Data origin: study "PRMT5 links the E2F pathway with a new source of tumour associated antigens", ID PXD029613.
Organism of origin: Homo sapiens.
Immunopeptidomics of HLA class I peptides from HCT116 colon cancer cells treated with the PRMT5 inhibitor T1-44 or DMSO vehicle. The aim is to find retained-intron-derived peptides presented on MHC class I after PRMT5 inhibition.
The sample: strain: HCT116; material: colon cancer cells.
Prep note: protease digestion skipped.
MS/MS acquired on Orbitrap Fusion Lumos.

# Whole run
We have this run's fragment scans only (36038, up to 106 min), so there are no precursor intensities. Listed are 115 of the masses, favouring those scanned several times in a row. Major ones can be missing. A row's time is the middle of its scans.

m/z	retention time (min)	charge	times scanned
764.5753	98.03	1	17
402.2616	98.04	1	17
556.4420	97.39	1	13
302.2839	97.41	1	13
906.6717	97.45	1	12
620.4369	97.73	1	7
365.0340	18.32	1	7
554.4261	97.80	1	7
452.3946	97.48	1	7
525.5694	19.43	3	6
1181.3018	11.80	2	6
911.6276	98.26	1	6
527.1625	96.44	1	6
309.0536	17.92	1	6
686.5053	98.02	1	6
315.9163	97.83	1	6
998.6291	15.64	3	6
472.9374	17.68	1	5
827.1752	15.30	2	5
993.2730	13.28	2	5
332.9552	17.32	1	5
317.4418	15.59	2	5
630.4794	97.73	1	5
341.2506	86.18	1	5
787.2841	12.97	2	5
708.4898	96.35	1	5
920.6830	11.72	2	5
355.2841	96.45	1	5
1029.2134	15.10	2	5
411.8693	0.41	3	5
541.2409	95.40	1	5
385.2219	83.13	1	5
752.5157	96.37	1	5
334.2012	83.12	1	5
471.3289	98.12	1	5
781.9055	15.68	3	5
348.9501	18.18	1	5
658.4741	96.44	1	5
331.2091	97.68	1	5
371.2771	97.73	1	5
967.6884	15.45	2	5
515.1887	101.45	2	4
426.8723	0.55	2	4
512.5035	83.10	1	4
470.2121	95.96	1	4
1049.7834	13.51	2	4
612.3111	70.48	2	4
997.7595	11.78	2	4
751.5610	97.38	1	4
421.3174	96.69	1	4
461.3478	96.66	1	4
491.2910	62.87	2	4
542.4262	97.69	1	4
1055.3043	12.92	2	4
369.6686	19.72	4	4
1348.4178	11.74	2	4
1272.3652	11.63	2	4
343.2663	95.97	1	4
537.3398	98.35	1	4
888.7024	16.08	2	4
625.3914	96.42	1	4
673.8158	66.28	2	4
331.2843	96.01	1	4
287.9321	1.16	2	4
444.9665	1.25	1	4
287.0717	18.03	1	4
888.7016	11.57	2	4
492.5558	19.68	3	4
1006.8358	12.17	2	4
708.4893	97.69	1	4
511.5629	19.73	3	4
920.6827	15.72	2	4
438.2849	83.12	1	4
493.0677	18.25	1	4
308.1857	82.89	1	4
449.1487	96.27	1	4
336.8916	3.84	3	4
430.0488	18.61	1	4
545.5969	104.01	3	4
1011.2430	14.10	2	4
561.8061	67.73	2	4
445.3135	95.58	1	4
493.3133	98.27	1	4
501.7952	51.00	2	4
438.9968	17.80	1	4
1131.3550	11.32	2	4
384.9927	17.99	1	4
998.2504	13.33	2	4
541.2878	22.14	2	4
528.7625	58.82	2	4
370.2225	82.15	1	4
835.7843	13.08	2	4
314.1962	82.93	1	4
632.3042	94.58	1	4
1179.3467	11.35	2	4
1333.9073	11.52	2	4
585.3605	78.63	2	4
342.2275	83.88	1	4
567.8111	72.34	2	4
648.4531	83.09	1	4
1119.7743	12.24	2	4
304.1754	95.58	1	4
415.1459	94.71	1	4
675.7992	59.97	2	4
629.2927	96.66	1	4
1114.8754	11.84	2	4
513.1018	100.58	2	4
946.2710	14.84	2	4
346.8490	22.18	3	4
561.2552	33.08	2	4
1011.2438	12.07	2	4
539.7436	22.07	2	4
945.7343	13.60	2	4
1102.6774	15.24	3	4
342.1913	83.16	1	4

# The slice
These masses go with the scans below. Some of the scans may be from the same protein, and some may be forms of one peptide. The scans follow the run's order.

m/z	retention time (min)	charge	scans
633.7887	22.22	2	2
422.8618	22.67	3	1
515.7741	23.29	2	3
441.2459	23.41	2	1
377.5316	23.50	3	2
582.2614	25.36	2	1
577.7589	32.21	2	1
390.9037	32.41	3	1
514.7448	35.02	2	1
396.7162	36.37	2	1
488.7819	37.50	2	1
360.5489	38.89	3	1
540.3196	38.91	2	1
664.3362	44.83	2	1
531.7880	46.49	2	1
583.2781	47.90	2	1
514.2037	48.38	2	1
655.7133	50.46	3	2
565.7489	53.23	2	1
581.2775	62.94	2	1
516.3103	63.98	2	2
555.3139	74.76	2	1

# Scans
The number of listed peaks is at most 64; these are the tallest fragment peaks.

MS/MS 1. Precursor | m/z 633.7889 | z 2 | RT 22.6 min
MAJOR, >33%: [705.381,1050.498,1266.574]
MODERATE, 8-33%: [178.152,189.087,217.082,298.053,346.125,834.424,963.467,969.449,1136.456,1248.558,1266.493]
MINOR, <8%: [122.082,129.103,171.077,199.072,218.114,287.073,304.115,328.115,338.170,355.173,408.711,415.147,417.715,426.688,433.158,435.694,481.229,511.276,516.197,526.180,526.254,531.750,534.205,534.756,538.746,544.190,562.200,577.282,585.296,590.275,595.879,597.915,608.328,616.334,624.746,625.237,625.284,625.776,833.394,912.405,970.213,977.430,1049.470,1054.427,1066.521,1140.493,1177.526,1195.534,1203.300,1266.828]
Proposed sequence: SESEEPPRHQA (prob. 0.99)
Fragment ions:
189.087: a2+
199.072: b2-H2O+
217.082: b2+
218.114: y2+
304.115: b3+
328.115: int(ESE-H2O)
346.125: int(ESE)
355.173: y3+
408.711: y7-H2O++
415.147: b4-H2O+
417.715: y7++
433.158: b4+
511.276: y4+
534.205: a5+
544.190: b5-H2O+
562.200: b5+
590.275: y10++
608.328: y5+
616.334: int(PPRHQ)
705.381: y6+
834.424: y7+
912.405: b8+
963.467: y8+
1049.470: b9+
1050.498: y9+
1177.526: b10+
1266.574: p+

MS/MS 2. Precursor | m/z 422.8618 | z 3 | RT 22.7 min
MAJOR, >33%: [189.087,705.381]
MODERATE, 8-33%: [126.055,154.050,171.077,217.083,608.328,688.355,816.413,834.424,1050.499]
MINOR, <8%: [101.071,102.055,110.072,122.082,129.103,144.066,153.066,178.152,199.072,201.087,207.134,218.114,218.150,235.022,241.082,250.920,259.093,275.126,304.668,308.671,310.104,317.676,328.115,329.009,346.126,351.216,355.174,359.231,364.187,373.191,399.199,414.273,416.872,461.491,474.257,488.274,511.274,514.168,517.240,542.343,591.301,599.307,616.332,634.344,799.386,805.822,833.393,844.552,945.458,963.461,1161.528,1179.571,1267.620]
Same neutral mass as scan 1, in a different charge state and at about the same time. Recurring here: scan 1's y2+, y3+, y4+, y5+, y6+, y7+, y8+ and y9+.
Proposed sequence: SESEEPPRHQA (prob. 0.99)
Fragment ions:
101.071: imm Q
102.055: imm E
110.072: imm H
189.087: a2+
199.072: b2-H2O+
201.087: y2-NH3+
217.083: b2+
218.114: y2+
241.082: int(EE-H2O)
259.093: int(EE)
304.668: y5++
328.115: int(ESE-H2O)
346.126: int(ESE)
351.216: int(PPR)
355.174: y3+
488.274: int(PPRH)
511.274: y4+
517.240: y9-NH3++
591.301: y5-NH3+
608.328: y5+
616.332: int(PPRHQ)
688.355: y6-NH3+
705.381: y6+
816.413: y7-H2O+
834.424: y7+
945.458: y8-H2O+
963.461: y8+
1050.499: y9+
1161.528: y10-H2O+

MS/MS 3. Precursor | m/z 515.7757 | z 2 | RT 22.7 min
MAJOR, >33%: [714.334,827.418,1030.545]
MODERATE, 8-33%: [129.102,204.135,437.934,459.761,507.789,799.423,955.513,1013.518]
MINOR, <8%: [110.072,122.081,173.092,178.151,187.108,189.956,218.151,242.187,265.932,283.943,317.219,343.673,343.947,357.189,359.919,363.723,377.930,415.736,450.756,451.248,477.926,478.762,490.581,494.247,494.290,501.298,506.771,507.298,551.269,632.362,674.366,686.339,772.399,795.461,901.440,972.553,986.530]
Proposed sequence: AERHGYIKG (prob. 0.99)
Fragment ions:
110.072: imm H
173.092: a2+
187.108: y2-NH3+
204.135: y2+
317.219: y3+
357.189: b3+
415.736: y7++
494.247: b4+
506.771: p-H2O++
551.269: b5+
674.366: y6+
686.339: a6+
714.334: b6+
799.423: a7+
827.418: b7+
955.513: b8+
1030.545: p+

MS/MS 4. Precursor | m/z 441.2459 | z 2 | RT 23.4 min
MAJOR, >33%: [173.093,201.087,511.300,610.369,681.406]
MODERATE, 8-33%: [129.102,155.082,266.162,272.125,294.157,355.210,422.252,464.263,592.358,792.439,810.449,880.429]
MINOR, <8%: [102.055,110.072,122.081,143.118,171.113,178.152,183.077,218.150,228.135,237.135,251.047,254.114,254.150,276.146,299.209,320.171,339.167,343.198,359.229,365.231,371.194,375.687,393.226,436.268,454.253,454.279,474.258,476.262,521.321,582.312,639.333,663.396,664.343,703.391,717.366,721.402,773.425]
Proposed sequence: AEAVGVHKA (prob. 0.99)
Fragment ions:
102.055: imm E
110.072: imm H
143.118: int(AV-CO)
171.113: int(AV)
173.093: a2+
183.077: b2-H2O+
201.087: b2+
218.150: y2+
228.135: int(AVG)
237.135: int(VH)
254.114: b3-H2O+
266.162: int(HK)
272.125: b3+
294.157: int(GVH)
343.198: a4+
355.210: y3+
365.231: int(VHK)
371.194: b4+
393.226: int(VGVH)
422.252: int(GVHK)
436.268: y4-H2O+
454.279: y4+
511.300: y5+
610.369: y6+
664.343: b7+
681.406: y7+
792.439: b8+
810.449: y8+

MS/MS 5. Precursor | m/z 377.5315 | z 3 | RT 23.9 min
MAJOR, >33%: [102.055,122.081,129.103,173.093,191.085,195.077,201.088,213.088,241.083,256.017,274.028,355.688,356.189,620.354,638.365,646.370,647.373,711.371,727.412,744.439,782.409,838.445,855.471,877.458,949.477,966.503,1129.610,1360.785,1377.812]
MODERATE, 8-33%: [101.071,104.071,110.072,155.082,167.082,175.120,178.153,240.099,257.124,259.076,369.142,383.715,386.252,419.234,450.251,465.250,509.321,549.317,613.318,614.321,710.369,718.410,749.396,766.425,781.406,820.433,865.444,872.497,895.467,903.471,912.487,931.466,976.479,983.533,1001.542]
Proposed sequence: EEQLRKEQA (prob. 0.90)
Fragment ions:
101.071: imm Q
102.055: a1+
201.088: y2-NH3+
241.083: b2-H2O+
369.142: b3-H2O+
383.715: b6-H2O++
614.321: y5-NH3+
727.412: y6-NH3+
744.439: y6+
766.425: b6-H2O+
855.471: y7-NH3+
872.497: y7+
895.467: b7-H2O+
983.533: y8-H2O+
1001.542: y8+

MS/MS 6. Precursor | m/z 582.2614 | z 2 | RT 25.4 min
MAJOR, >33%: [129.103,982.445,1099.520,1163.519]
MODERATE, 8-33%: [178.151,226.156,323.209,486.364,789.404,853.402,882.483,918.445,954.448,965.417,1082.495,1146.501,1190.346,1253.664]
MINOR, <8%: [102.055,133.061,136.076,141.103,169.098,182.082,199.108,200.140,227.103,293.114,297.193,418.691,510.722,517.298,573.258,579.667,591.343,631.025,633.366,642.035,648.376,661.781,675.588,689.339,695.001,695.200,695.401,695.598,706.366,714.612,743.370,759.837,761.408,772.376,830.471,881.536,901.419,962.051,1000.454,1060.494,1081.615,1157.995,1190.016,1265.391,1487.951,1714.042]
Proposed sequence: KRYSGNM(ox)EY (prob. 0.90)
Fragment ions:
102.055: imm E
136.076: imm Y
182.082: y1+
293.114: y2-H2O+
418.691: b7-NH3++
517.298: b4-H2O+
573.258: p-H2O++
689.339: b6-NH3+
706.366: b6+
789.404: b7-CH4SO+
853.402: b7+
918.445: b8-CH4SO+
954.448: a8+
965.417: b8-NH3+
982.445: b8+
1163.519: p+

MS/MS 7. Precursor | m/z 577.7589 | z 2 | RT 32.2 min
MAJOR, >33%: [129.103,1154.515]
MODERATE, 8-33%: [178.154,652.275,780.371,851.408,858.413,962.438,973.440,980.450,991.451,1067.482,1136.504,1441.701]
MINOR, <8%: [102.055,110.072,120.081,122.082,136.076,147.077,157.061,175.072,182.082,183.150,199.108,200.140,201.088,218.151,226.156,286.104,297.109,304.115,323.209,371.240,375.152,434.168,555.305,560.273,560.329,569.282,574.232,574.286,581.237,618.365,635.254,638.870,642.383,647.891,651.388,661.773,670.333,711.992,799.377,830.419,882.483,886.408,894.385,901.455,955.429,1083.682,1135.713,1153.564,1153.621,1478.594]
Proposed sequence: SSEAKAFHDY (prob. 0.99)
Fragment ions:
102.055: imm E
110.072: imm H
120.081: imm F
136.076: imm Y
147.077: a2+
157.061: b2-H2O+
175.072: b2+
182.082: y1+
286.104: b3-H2O+
297.109: y2+
304.115: b3+
375.152: b4+
434.168: y3+
574.286: b6+
581.237: y4+
652.275: y5+
780.371: y6+
830.419: a8+
851.408: y7+
858.413: b8+
955.429: b9-H2O+
962.438: y8-H2O+
973.440: b9+
980.450: y8+
1067.482: y9+
1154.515: p+

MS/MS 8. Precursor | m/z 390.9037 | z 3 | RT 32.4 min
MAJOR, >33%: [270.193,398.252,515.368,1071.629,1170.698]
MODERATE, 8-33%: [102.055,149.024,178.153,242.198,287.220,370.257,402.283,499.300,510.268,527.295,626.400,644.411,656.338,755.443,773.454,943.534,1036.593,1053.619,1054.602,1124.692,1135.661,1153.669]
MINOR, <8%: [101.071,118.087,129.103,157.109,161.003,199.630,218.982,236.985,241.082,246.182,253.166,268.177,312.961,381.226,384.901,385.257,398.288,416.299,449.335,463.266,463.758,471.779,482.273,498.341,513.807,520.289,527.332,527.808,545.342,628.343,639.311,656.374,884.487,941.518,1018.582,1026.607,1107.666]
Proposed sequence: RLQEELRKV (prob. 0.99)
Fragment ions:
101.071: imm Q
102.055: imm E
118.087: y1+
199.630: b3++
242.198: a2+
246.182: y2+
253.166: b2-NH3+
270.193: b2+
370.257: a3+
381.226: b3-NH3+
384.901: p-H2O+++
385.257: y3-NH3+
398.252: b3+
398.288: int(LRK)
402.283: y3+
463.266: b7++
498.341: y4-NH3+
499.300: a4+
510.268: b4-NH3+
515.368: y4+
527.295: b4+
527.332: int(ELRK)
626.400: y5-H2O+
628.343: a5+
639.311: b5-NH3+
644.411: y5+
656.338: b5+
755.443: y6-H2O+
773.454: y6+
884.487: y7-NH3+
1036.593: b8-NH3+
1053.619: b8+
1170.698: p+

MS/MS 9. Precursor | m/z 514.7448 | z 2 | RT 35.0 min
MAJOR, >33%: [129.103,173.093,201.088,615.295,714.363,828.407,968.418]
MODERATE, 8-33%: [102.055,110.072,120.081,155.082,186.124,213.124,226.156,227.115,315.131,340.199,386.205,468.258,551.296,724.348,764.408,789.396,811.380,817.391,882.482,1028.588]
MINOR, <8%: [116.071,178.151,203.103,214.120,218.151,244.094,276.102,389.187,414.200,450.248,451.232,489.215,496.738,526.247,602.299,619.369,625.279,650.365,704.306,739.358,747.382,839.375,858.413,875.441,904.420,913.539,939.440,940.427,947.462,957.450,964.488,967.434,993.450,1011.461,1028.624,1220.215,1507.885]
Proposed sequence: AENVM(ox)QIHA (prob. 0.99)
Fragment ions:
102.055: imm E
110.072: imm H
173.093: a2+
186.124: int(NV-CO)
201.088: b2+
214.120: int(NV)
227.115: y2+
244.094: int(EN)
276.102: int(M(ox)Q)
315.131: b3+
340.199: y3+
386.205: a4+
389.187: int(M(ox)QI)
414.200: b4+
450.248: y4-H2O+
451.232: y4-NH3+
468.258: y4+
489.215: int(NVM(ox)Q)
526.247: int(M(ox)QIH)
551.296: y5-CH4SO+
615.295: y5+
650.365: y6-CH4SO+
714.363: y6+
764.408: y7-CH4SO+
811.380: y7-NH3+
828.407: y7+
875.441: b8-CH4SO+
939.440: b8+
940.427: y8-NH3+
957.450: y8+

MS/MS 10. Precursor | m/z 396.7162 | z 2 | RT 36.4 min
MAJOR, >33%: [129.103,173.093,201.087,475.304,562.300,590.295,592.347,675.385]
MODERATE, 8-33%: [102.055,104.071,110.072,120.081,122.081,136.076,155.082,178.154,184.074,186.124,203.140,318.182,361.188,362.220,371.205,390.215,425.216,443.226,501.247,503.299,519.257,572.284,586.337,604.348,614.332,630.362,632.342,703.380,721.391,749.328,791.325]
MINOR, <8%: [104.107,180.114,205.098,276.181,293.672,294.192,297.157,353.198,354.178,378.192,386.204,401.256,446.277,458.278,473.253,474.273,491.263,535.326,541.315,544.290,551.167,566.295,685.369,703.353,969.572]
Proposed sequence: AEGKGFIA (prob. 0.99)
Fragment ions:
102.055: imm E
120.081: imm F
173.093: a2+
201.087: b2+
203.140: y2+
318.182: int(GFI)
386.204: b4+
390.215: int(GKGF)
425.216: b5-H2O+
443.226: b5+
446.277: int(KGFI)
535.326: y5+
562.300: a6+
572.284: b6-H2O+
590.295: b6+
592.347: y6+
675.385: a7+
685.369: b7-H2O+
703.380: b7+
721.391: y7+

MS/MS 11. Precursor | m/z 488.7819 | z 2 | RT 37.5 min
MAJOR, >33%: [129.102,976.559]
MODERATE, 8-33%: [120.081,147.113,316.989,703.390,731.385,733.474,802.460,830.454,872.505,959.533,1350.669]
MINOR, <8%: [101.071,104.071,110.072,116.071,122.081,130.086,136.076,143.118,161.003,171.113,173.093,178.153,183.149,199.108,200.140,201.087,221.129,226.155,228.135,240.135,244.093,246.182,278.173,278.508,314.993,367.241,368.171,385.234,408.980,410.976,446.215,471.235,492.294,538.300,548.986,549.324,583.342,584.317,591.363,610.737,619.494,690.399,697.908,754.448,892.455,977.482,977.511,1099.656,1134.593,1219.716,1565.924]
Proposed sequence: NELRAFVK (prob. 0.70)
Fragment ions:
120.081: imm F
129.102: y1-H2O+
130.086: y1-NH3+
147.113: y1+
244.093: b2+
246.182: y2+
367.241: y6++
584.317: b5+
703.390: a6+
731.385: b6+
733.474: y6+
802.460: a7+
830.454: b7+
976.559: p+

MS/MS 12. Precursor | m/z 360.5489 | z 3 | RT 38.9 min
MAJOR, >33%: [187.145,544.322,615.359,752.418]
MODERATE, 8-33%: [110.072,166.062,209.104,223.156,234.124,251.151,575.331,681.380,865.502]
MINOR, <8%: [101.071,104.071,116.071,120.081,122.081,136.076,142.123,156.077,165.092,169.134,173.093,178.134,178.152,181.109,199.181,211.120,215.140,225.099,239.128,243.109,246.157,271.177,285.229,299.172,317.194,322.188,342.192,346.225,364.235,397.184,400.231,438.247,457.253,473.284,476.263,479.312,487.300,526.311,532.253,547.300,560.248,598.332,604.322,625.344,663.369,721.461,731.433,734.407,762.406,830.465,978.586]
Proposed sequence: TLLHAGGLARA (prob. 0.99)
Fragment ions:
110.072: imm H
181.109: int(HA-CO)
187.145: a2+
209.104: int(HA)
215.140: b2+
223.156: int(LH-CO)
246.157: y2+
251.151: int(LH)
299.172: int(AGGL)
317.194: y3+
322.188: int(LHA)
364.235: int(LLH)
487.300: y5+
544.322: y6+
575.331: b6-H2O+
598.332: y7-NH3+
615.359: y7+
752.418: y8+
865.502: y9+
978.586: y10+

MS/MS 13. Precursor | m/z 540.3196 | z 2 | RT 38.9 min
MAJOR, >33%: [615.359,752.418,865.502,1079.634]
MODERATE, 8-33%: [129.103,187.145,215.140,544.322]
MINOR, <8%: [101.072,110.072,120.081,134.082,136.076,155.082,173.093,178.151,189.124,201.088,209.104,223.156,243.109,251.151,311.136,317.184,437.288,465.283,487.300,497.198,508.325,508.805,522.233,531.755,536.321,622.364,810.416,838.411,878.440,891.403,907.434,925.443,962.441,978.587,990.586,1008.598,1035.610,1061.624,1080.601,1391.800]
Same neutral mass as scan 12, at another charge and at about the same time. Shared peaks include scan 12's b2+, y5+, y6+, y7+, y8+, y9+ and y10+.
Proposed sequence: TLLHAGGLARA (prob. 0.99)
Fragment ions:
110.072: imm H
187.145: a2+
209.104: int(HA)
215.140: b2+
223.156: int(LH-CO)
251.151: int(LH)
437.288: a4+
465.283: b4+
487.300: y5+
508.325: a5+
536.321: b5+
544.322: y6+
615.359: y7+
752.418: y8+
865.502: y9+
978.587: y10+
990.586: b10+
1079.634: p+

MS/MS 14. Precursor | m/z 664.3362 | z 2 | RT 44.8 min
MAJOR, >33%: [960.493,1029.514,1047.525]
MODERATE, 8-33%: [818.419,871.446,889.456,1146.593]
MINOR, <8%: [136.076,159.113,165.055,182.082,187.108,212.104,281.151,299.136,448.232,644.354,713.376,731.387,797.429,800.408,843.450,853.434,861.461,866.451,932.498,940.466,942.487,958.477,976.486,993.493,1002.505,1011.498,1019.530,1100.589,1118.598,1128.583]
Proposed sequence: YGARPVSSAASVY (prob. 0.99)
Fragment ions:
136.076: imm Y
159.113: int(VS-CO)
182.082: y1+
187.108: int(VS)
281.151: y2+
448.232: b4+
644.354: b6+
713.376: b7-H2O+
731.387: b7+
800.408: b8-H2O+
818.419: b8+
861.461: a9+
871.446: b9-H2O+
889.456: b9+
932.498: a10+
942.487: b10-H2O+
960.493: b10+
1019.530: a11+
1029.514: b11-H2O+
1047.525: b11+
1118.598: a12+
1128.583: b12-H2O+
1146.593: b12+

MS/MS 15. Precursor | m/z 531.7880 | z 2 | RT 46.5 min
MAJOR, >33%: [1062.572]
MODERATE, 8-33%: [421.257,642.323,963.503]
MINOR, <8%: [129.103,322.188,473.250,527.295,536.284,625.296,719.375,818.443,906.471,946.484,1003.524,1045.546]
Proposed sequence: RLAADDFRV (prob. 0.99)
Fragment ions:
421.257: y3+
473.250: b8++
527.295: b5+
536.284: y4+
625.296: b6-NH3+
642.323: b6+
906.471: y8+
1062.572: p+

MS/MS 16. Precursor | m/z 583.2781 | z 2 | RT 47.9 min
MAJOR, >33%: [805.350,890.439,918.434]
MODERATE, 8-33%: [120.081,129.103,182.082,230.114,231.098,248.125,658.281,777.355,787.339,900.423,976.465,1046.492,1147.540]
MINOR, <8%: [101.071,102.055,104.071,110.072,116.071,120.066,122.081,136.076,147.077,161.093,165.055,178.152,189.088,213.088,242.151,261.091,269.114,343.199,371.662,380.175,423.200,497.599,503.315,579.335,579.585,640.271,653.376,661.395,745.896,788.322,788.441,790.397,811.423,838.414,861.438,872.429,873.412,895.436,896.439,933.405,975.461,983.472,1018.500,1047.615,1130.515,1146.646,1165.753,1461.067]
Proposed sequence: EERENFLQT (prob. 0.98)
Fragment ions:
101.071: imm Q
102.055: a1+
120.066: y1+
120.081: imm F
230.114: y2-H2O+
231.098: a2+
242.151: int(LQ)
248.125: y2+
343.199: y3-H2O+
640.271: b5-H2O+
658.281: b5+
777.355: a6+
787.339: b6-H2O+
788.322: b6-NH3+
805.350: b6+
890.439: y7-NH3+
900.423: b7-H2O+
918.434: b7+
1018.500: y8-H2O+
1046.492: b8+

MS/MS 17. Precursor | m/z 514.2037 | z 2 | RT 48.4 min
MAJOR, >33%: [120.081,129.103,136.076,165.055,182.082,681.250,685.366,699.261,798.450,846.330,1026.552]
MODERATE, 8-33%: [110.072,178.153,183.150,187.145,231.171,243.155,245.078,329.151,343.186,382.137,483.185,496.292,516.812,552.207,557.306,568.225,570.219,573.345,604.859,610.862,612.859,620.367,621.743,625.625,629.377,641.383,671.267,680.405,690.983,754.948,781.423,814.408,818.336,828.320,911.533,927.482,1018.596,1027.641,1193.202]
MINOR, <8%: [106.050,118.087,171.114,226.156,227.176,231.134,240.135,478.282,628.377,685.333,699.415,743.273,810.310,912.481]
Proposed sequence: DEHTSEFY (prob. 0.99)
Fragment ions:
110.072: imm H
120.081: imm F
136.076: imm Y
182.082: y1+
245.078: b2+
329.151: y2+
382.137: b3+
483.185: b4+
552.207: b5-H2O+
570.219: b5+
671.267: a6+
681.250: b6-H2O+
699.261: b6+
818.336: a7+
828.320: b7-H2O+
846.330: b7+
Likely interfering peptide: KQSNVQILV (2+, m/z 514.81): y1+ 118.087, y2+ 231.171, b5+ 557.306, b6+ 685.366, b7+ 798.450, b8+ 911.533

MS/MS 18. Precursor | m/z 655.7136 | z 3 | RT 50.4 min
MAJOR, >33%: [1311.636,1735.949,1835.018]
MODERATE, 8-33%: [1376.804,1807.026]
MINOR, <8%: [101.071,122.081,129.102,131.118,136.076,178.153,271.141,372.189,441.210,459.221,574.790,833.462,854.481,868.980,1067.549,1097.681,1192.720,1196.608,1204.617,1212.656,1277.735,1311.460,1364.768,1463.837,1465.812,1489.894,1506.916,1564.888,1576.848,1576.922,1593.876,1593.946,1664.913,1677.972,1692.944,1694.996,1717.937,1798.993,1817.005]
Proposed sequence: AAQTSPSPKAGAATGRIVAVI-(amid) (prob. 0.90)
Fragment ions:
101.071: imm Q
131.118: y1+
271.141: b3+
372.189: b4+
441.210: b5-H2O+
459.221: b5+
1067.549: b12+
1097.681: y12+
1489.894: y16-NH3+
1506.916: y16+
1576.922: y17-NH3+
1593.946: y17+
1664.913: b18+
1677.972: y18-NH3+
1694.996: y18+
1717.937: b19-H2O+
1735.949: b19+
1807.026: a20+
1817.005: b20-H2O+
1835.018: b20+

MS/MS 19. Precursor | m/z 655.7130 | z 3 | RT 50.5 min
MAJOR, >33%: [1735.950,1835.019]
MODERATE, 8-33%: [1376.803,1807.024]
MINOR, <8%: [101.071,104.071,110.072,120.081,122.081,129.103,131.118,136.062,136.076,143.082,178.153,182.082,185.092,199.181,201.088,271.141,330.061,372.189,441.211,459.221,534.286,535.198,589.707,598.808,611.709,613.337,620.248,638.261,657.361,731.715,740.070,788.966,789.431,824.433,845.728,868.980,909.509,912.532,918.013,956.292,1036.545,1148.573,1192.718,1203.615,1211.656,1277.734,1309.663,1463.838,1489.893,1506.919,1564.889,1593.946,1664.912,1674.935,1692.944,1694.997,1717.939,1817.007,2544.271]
Same precursor as scan 18 and at about the same time. The peaks in common include that scan's b5+, b18+, b19+, b20+, y1+, y16+, y17+ and y18+.
Proposed sequence: AAQTSPSPKAGAATGRIVAVI-(amid) (prob. 0.90)
Fragment ions:
101.071: imm Q
131.118: y1+
143.082: b2+
185.092: int(SP)
271.141: b3+
372.189: b4+
441.211: b5-H2O+
459.221: b5+
788.966: y17-NH3++
918.013: b20++
1489.893: y16-NH3+
1506.919: y16+
1593.946: y17+
1664.912: b18+
1694.997: y18+
1717.939: b19-H2O+
1735.950: b19+
1807.024: a20+
1817.007: b20-H2O+
1835.019: b20+

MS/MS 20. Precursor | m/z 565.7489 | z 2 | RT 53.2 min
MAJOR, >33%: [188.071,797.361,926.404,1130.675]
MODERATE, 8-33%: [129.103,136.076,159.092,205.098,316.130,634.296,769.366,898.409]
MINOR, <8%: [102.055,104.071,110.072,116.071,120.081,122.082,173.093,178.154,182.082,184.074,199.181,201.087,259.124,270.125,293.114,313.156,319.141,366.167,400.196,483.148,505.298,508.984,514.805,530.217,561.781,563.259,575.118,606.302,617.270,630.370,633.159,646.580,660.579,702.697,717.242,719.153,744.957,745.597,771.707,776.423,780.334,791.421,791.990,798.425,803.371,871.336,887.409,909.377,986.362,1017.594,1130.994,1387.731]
Proposed sequence: NERYAYEW (prob. 0.99)
Fragment ions:
102.055: imm E
136.076: imm Y
159.092: imm W
205.098: y1+
293.114: int(YE)
316.130: y2-H2O+
400.196: b3+
563.259: b4+
606.302: a5+
617.270: b5-NH3+
634.296: b5+
769.366: a6+
780.334: b6-NH3+
797.361: b6+
887.409: y6+
898.409: a7+
909.377: b7-NH3+
926.404: b7+

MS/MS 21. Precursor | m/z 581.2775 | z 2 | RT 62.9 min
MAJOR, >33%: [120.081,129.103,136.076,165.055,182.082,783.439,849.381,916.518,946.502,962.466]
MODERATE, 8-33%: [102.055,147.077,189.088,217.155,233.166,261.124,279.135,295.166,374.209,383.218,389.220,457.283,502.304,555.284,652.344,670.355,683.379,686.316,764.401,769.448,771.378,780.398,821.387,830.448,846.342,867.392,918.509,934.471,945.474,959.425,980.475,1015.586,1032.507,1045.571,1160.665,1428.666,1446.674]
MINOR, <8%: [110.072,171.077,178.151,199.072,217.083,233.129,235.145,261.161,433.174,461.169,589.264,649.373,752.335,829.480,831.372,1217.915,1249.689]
Proposed sequence: ESDFKPYLY (prob. 0.99)
Fragment ions:
102.055: a1+
120.081: imm F
136.076: imm Y
182.082: y1+
189.088: a2+
199.072: b2-H2O+
217.083: b2+
233.129: int(PY-CO)
261.124: int(PY)
295.166: y2+
374.209: int(PYL)
389.220: int(KPY)
461.169: b4-H2O+
502.304: int(KPYL)
555.284: y4+
589.264: b5-H2O+
683.379: y5+
686.316: b6-H2O+
830.448: y6+
849.381: b7-H2O+
867.392: b7+
945.474: y7+
962.466: b8-H2O+
980.475: b8+
1032.507: y8+

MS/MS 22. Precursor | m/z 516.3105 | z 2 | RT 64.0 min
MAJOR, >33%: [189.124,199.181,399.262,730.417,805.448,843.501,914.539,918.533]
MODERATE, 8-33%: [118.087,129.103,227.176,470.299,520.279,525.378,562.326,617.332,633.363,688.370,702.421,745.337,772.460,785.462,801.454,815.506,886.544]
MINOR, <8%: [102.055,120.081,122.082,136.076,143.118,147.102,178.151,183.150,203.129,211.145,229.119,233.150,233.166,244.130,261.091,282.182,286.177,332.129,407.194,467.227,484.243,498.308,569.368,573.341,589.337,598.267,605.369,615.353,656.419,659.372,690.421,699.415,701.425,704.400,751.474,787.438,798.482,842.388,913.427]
Proposed sequence: ILDKYPLAV (prob. 0.99)
Fragment ions:
118.087: y1+
136.076: imm Y
183.150: int(PL-CO)
189.124: y2+
199.181: a2+
211.145: int(PL)
227.176: b2+
229.119: int(LD)
244.130: int(DK)
282.182: int(PLA)
399.262: y4+
407.194: int(DKY)
470.299: b4+
520.279: int(LDKY)
562.326: y5+
605.369: a5+
615.353: b5-H2O+
633.363: b5+
690.421: y6+
702.421: a6+
730.417: b6+
787.438: y7-H2O+
805.448: y7+
815.506: a7+
843.501: b7+
886.544: a8+
914.539: b8+
918.533: y8+

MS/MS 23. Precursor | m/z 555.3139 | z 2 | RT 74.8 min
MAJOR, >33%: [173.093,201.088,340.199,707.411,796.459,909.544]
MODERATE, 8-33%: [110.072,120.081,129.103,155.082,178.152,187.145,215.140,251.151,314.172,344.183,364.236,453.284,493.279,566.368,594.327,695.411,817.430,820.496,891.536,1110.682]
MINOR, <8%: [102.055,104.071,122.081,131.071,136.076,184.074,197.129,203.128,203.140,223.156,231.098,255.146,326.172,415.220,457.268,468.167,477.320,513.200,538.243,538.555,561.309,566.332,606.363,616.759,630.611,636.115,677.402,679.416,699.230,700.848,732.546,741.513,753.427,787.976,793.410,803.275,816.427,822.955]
Proposed sequence: AEITELIHIA (prob. 0.99)
Fragment ions:
102.055: imm E
110.072: imm H
173.093: a2+
187.145: int(IT-CO)
197.129: int(IT-H2O)
201.088: b2+
203.140: y2+
215.140: int(IT)
223.156: int(IH-CO)
231.098: int(TE)
251.151: int(IH)
314.172: b3+
326.172: int(EIT-H2O)
340.199: y3+
344.183: int(EIT)
364.236: int(LIH)
415.220: b4+
453.284: y4+
457.268: int(ITEL)
477.320: int(LIHI)
493.279: int(ELIH)
566.368: y5+
677.402: y6-H2O+
695.411: y6+
796.459: y7+
891.536: y8-H2O+
909.544: y8+

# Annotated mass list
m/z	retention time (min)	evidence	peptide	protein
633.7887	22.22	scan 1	SESEEPPRHQA	IWS1
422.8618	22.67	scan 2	SESEEPPRHQA	IWS1
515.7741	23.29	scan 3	AERHGYIKG	RPL8
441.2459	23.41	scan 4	AEAVGVHKA	ELFN1
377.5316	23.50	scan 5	EEQLRKEQA	DZIP3
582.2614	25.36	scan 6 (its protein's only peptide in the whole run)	KRYSGNM(ox)EY	LATS1 (rests on one peptide)
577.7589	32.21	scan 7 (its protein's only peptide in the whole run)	SSEAKAFHDY	SSBP2 (or a close relative) (rests on one peptide)
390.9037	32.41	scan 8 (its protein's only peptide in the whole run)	RLQEELRKV	KRT80 (or a close relative), a contaminant (rests on one peptide)
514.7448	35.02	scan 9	AENVM(ox)QIHA	HECTD1
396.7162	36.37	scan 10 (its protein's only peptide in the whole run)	AEGKGFIA	CRACR2A (rests on one peptide)
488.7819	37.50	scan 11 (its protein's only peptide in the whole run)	NELRAFVK (uncertain)	ST13P4 (or a close relative), if the peptide is right (rests on one peptide)
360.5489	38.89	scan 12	TLLHAGGLARA	ELFN1
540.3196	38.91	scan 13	TLLHAGGLARA	ELFN1
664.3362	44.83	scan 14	YGARPVSSAASVY	KRT18 (or a close relative)
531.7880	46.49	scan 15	RLAADDFRV	KRT18 (or a close relative)
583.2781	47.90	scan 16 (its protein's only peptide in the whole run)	EERENFLQT	MRPL1 (rests on one peptide)
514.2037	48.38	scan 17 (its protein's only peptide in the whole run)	DEHTSEFY	MYBL1 (rests on one peptide)
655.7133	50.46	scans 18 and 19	AAQTSPSPKAGAATGRIVAVI-(amid)	ATP5F1B
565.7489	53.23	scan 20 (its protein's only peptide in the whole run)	NERYAYEW	SYNRG (rests on one peptide)
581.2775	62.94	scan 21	ESDFKPYLY	SACS
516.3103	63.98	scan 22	ILDKYPLAV	DARS1
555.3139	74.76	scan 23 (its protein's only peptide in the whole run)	AEITELIHIA	PDSS2 (rests on one peptide)

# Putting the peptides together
- Scans 4, 12 and 13: 2 peptides of Protein ELFN1 (ELFN1, P0C7U0). These scans cover residues 17-27 and 654-662 of its 828 residues.
- Scans 14 and 15: 2 peptides of Keratin, type I cytoskeletal 18 (KRT18, P05783). These scans cover residues 24-36 and 158-166 of its 430 residues.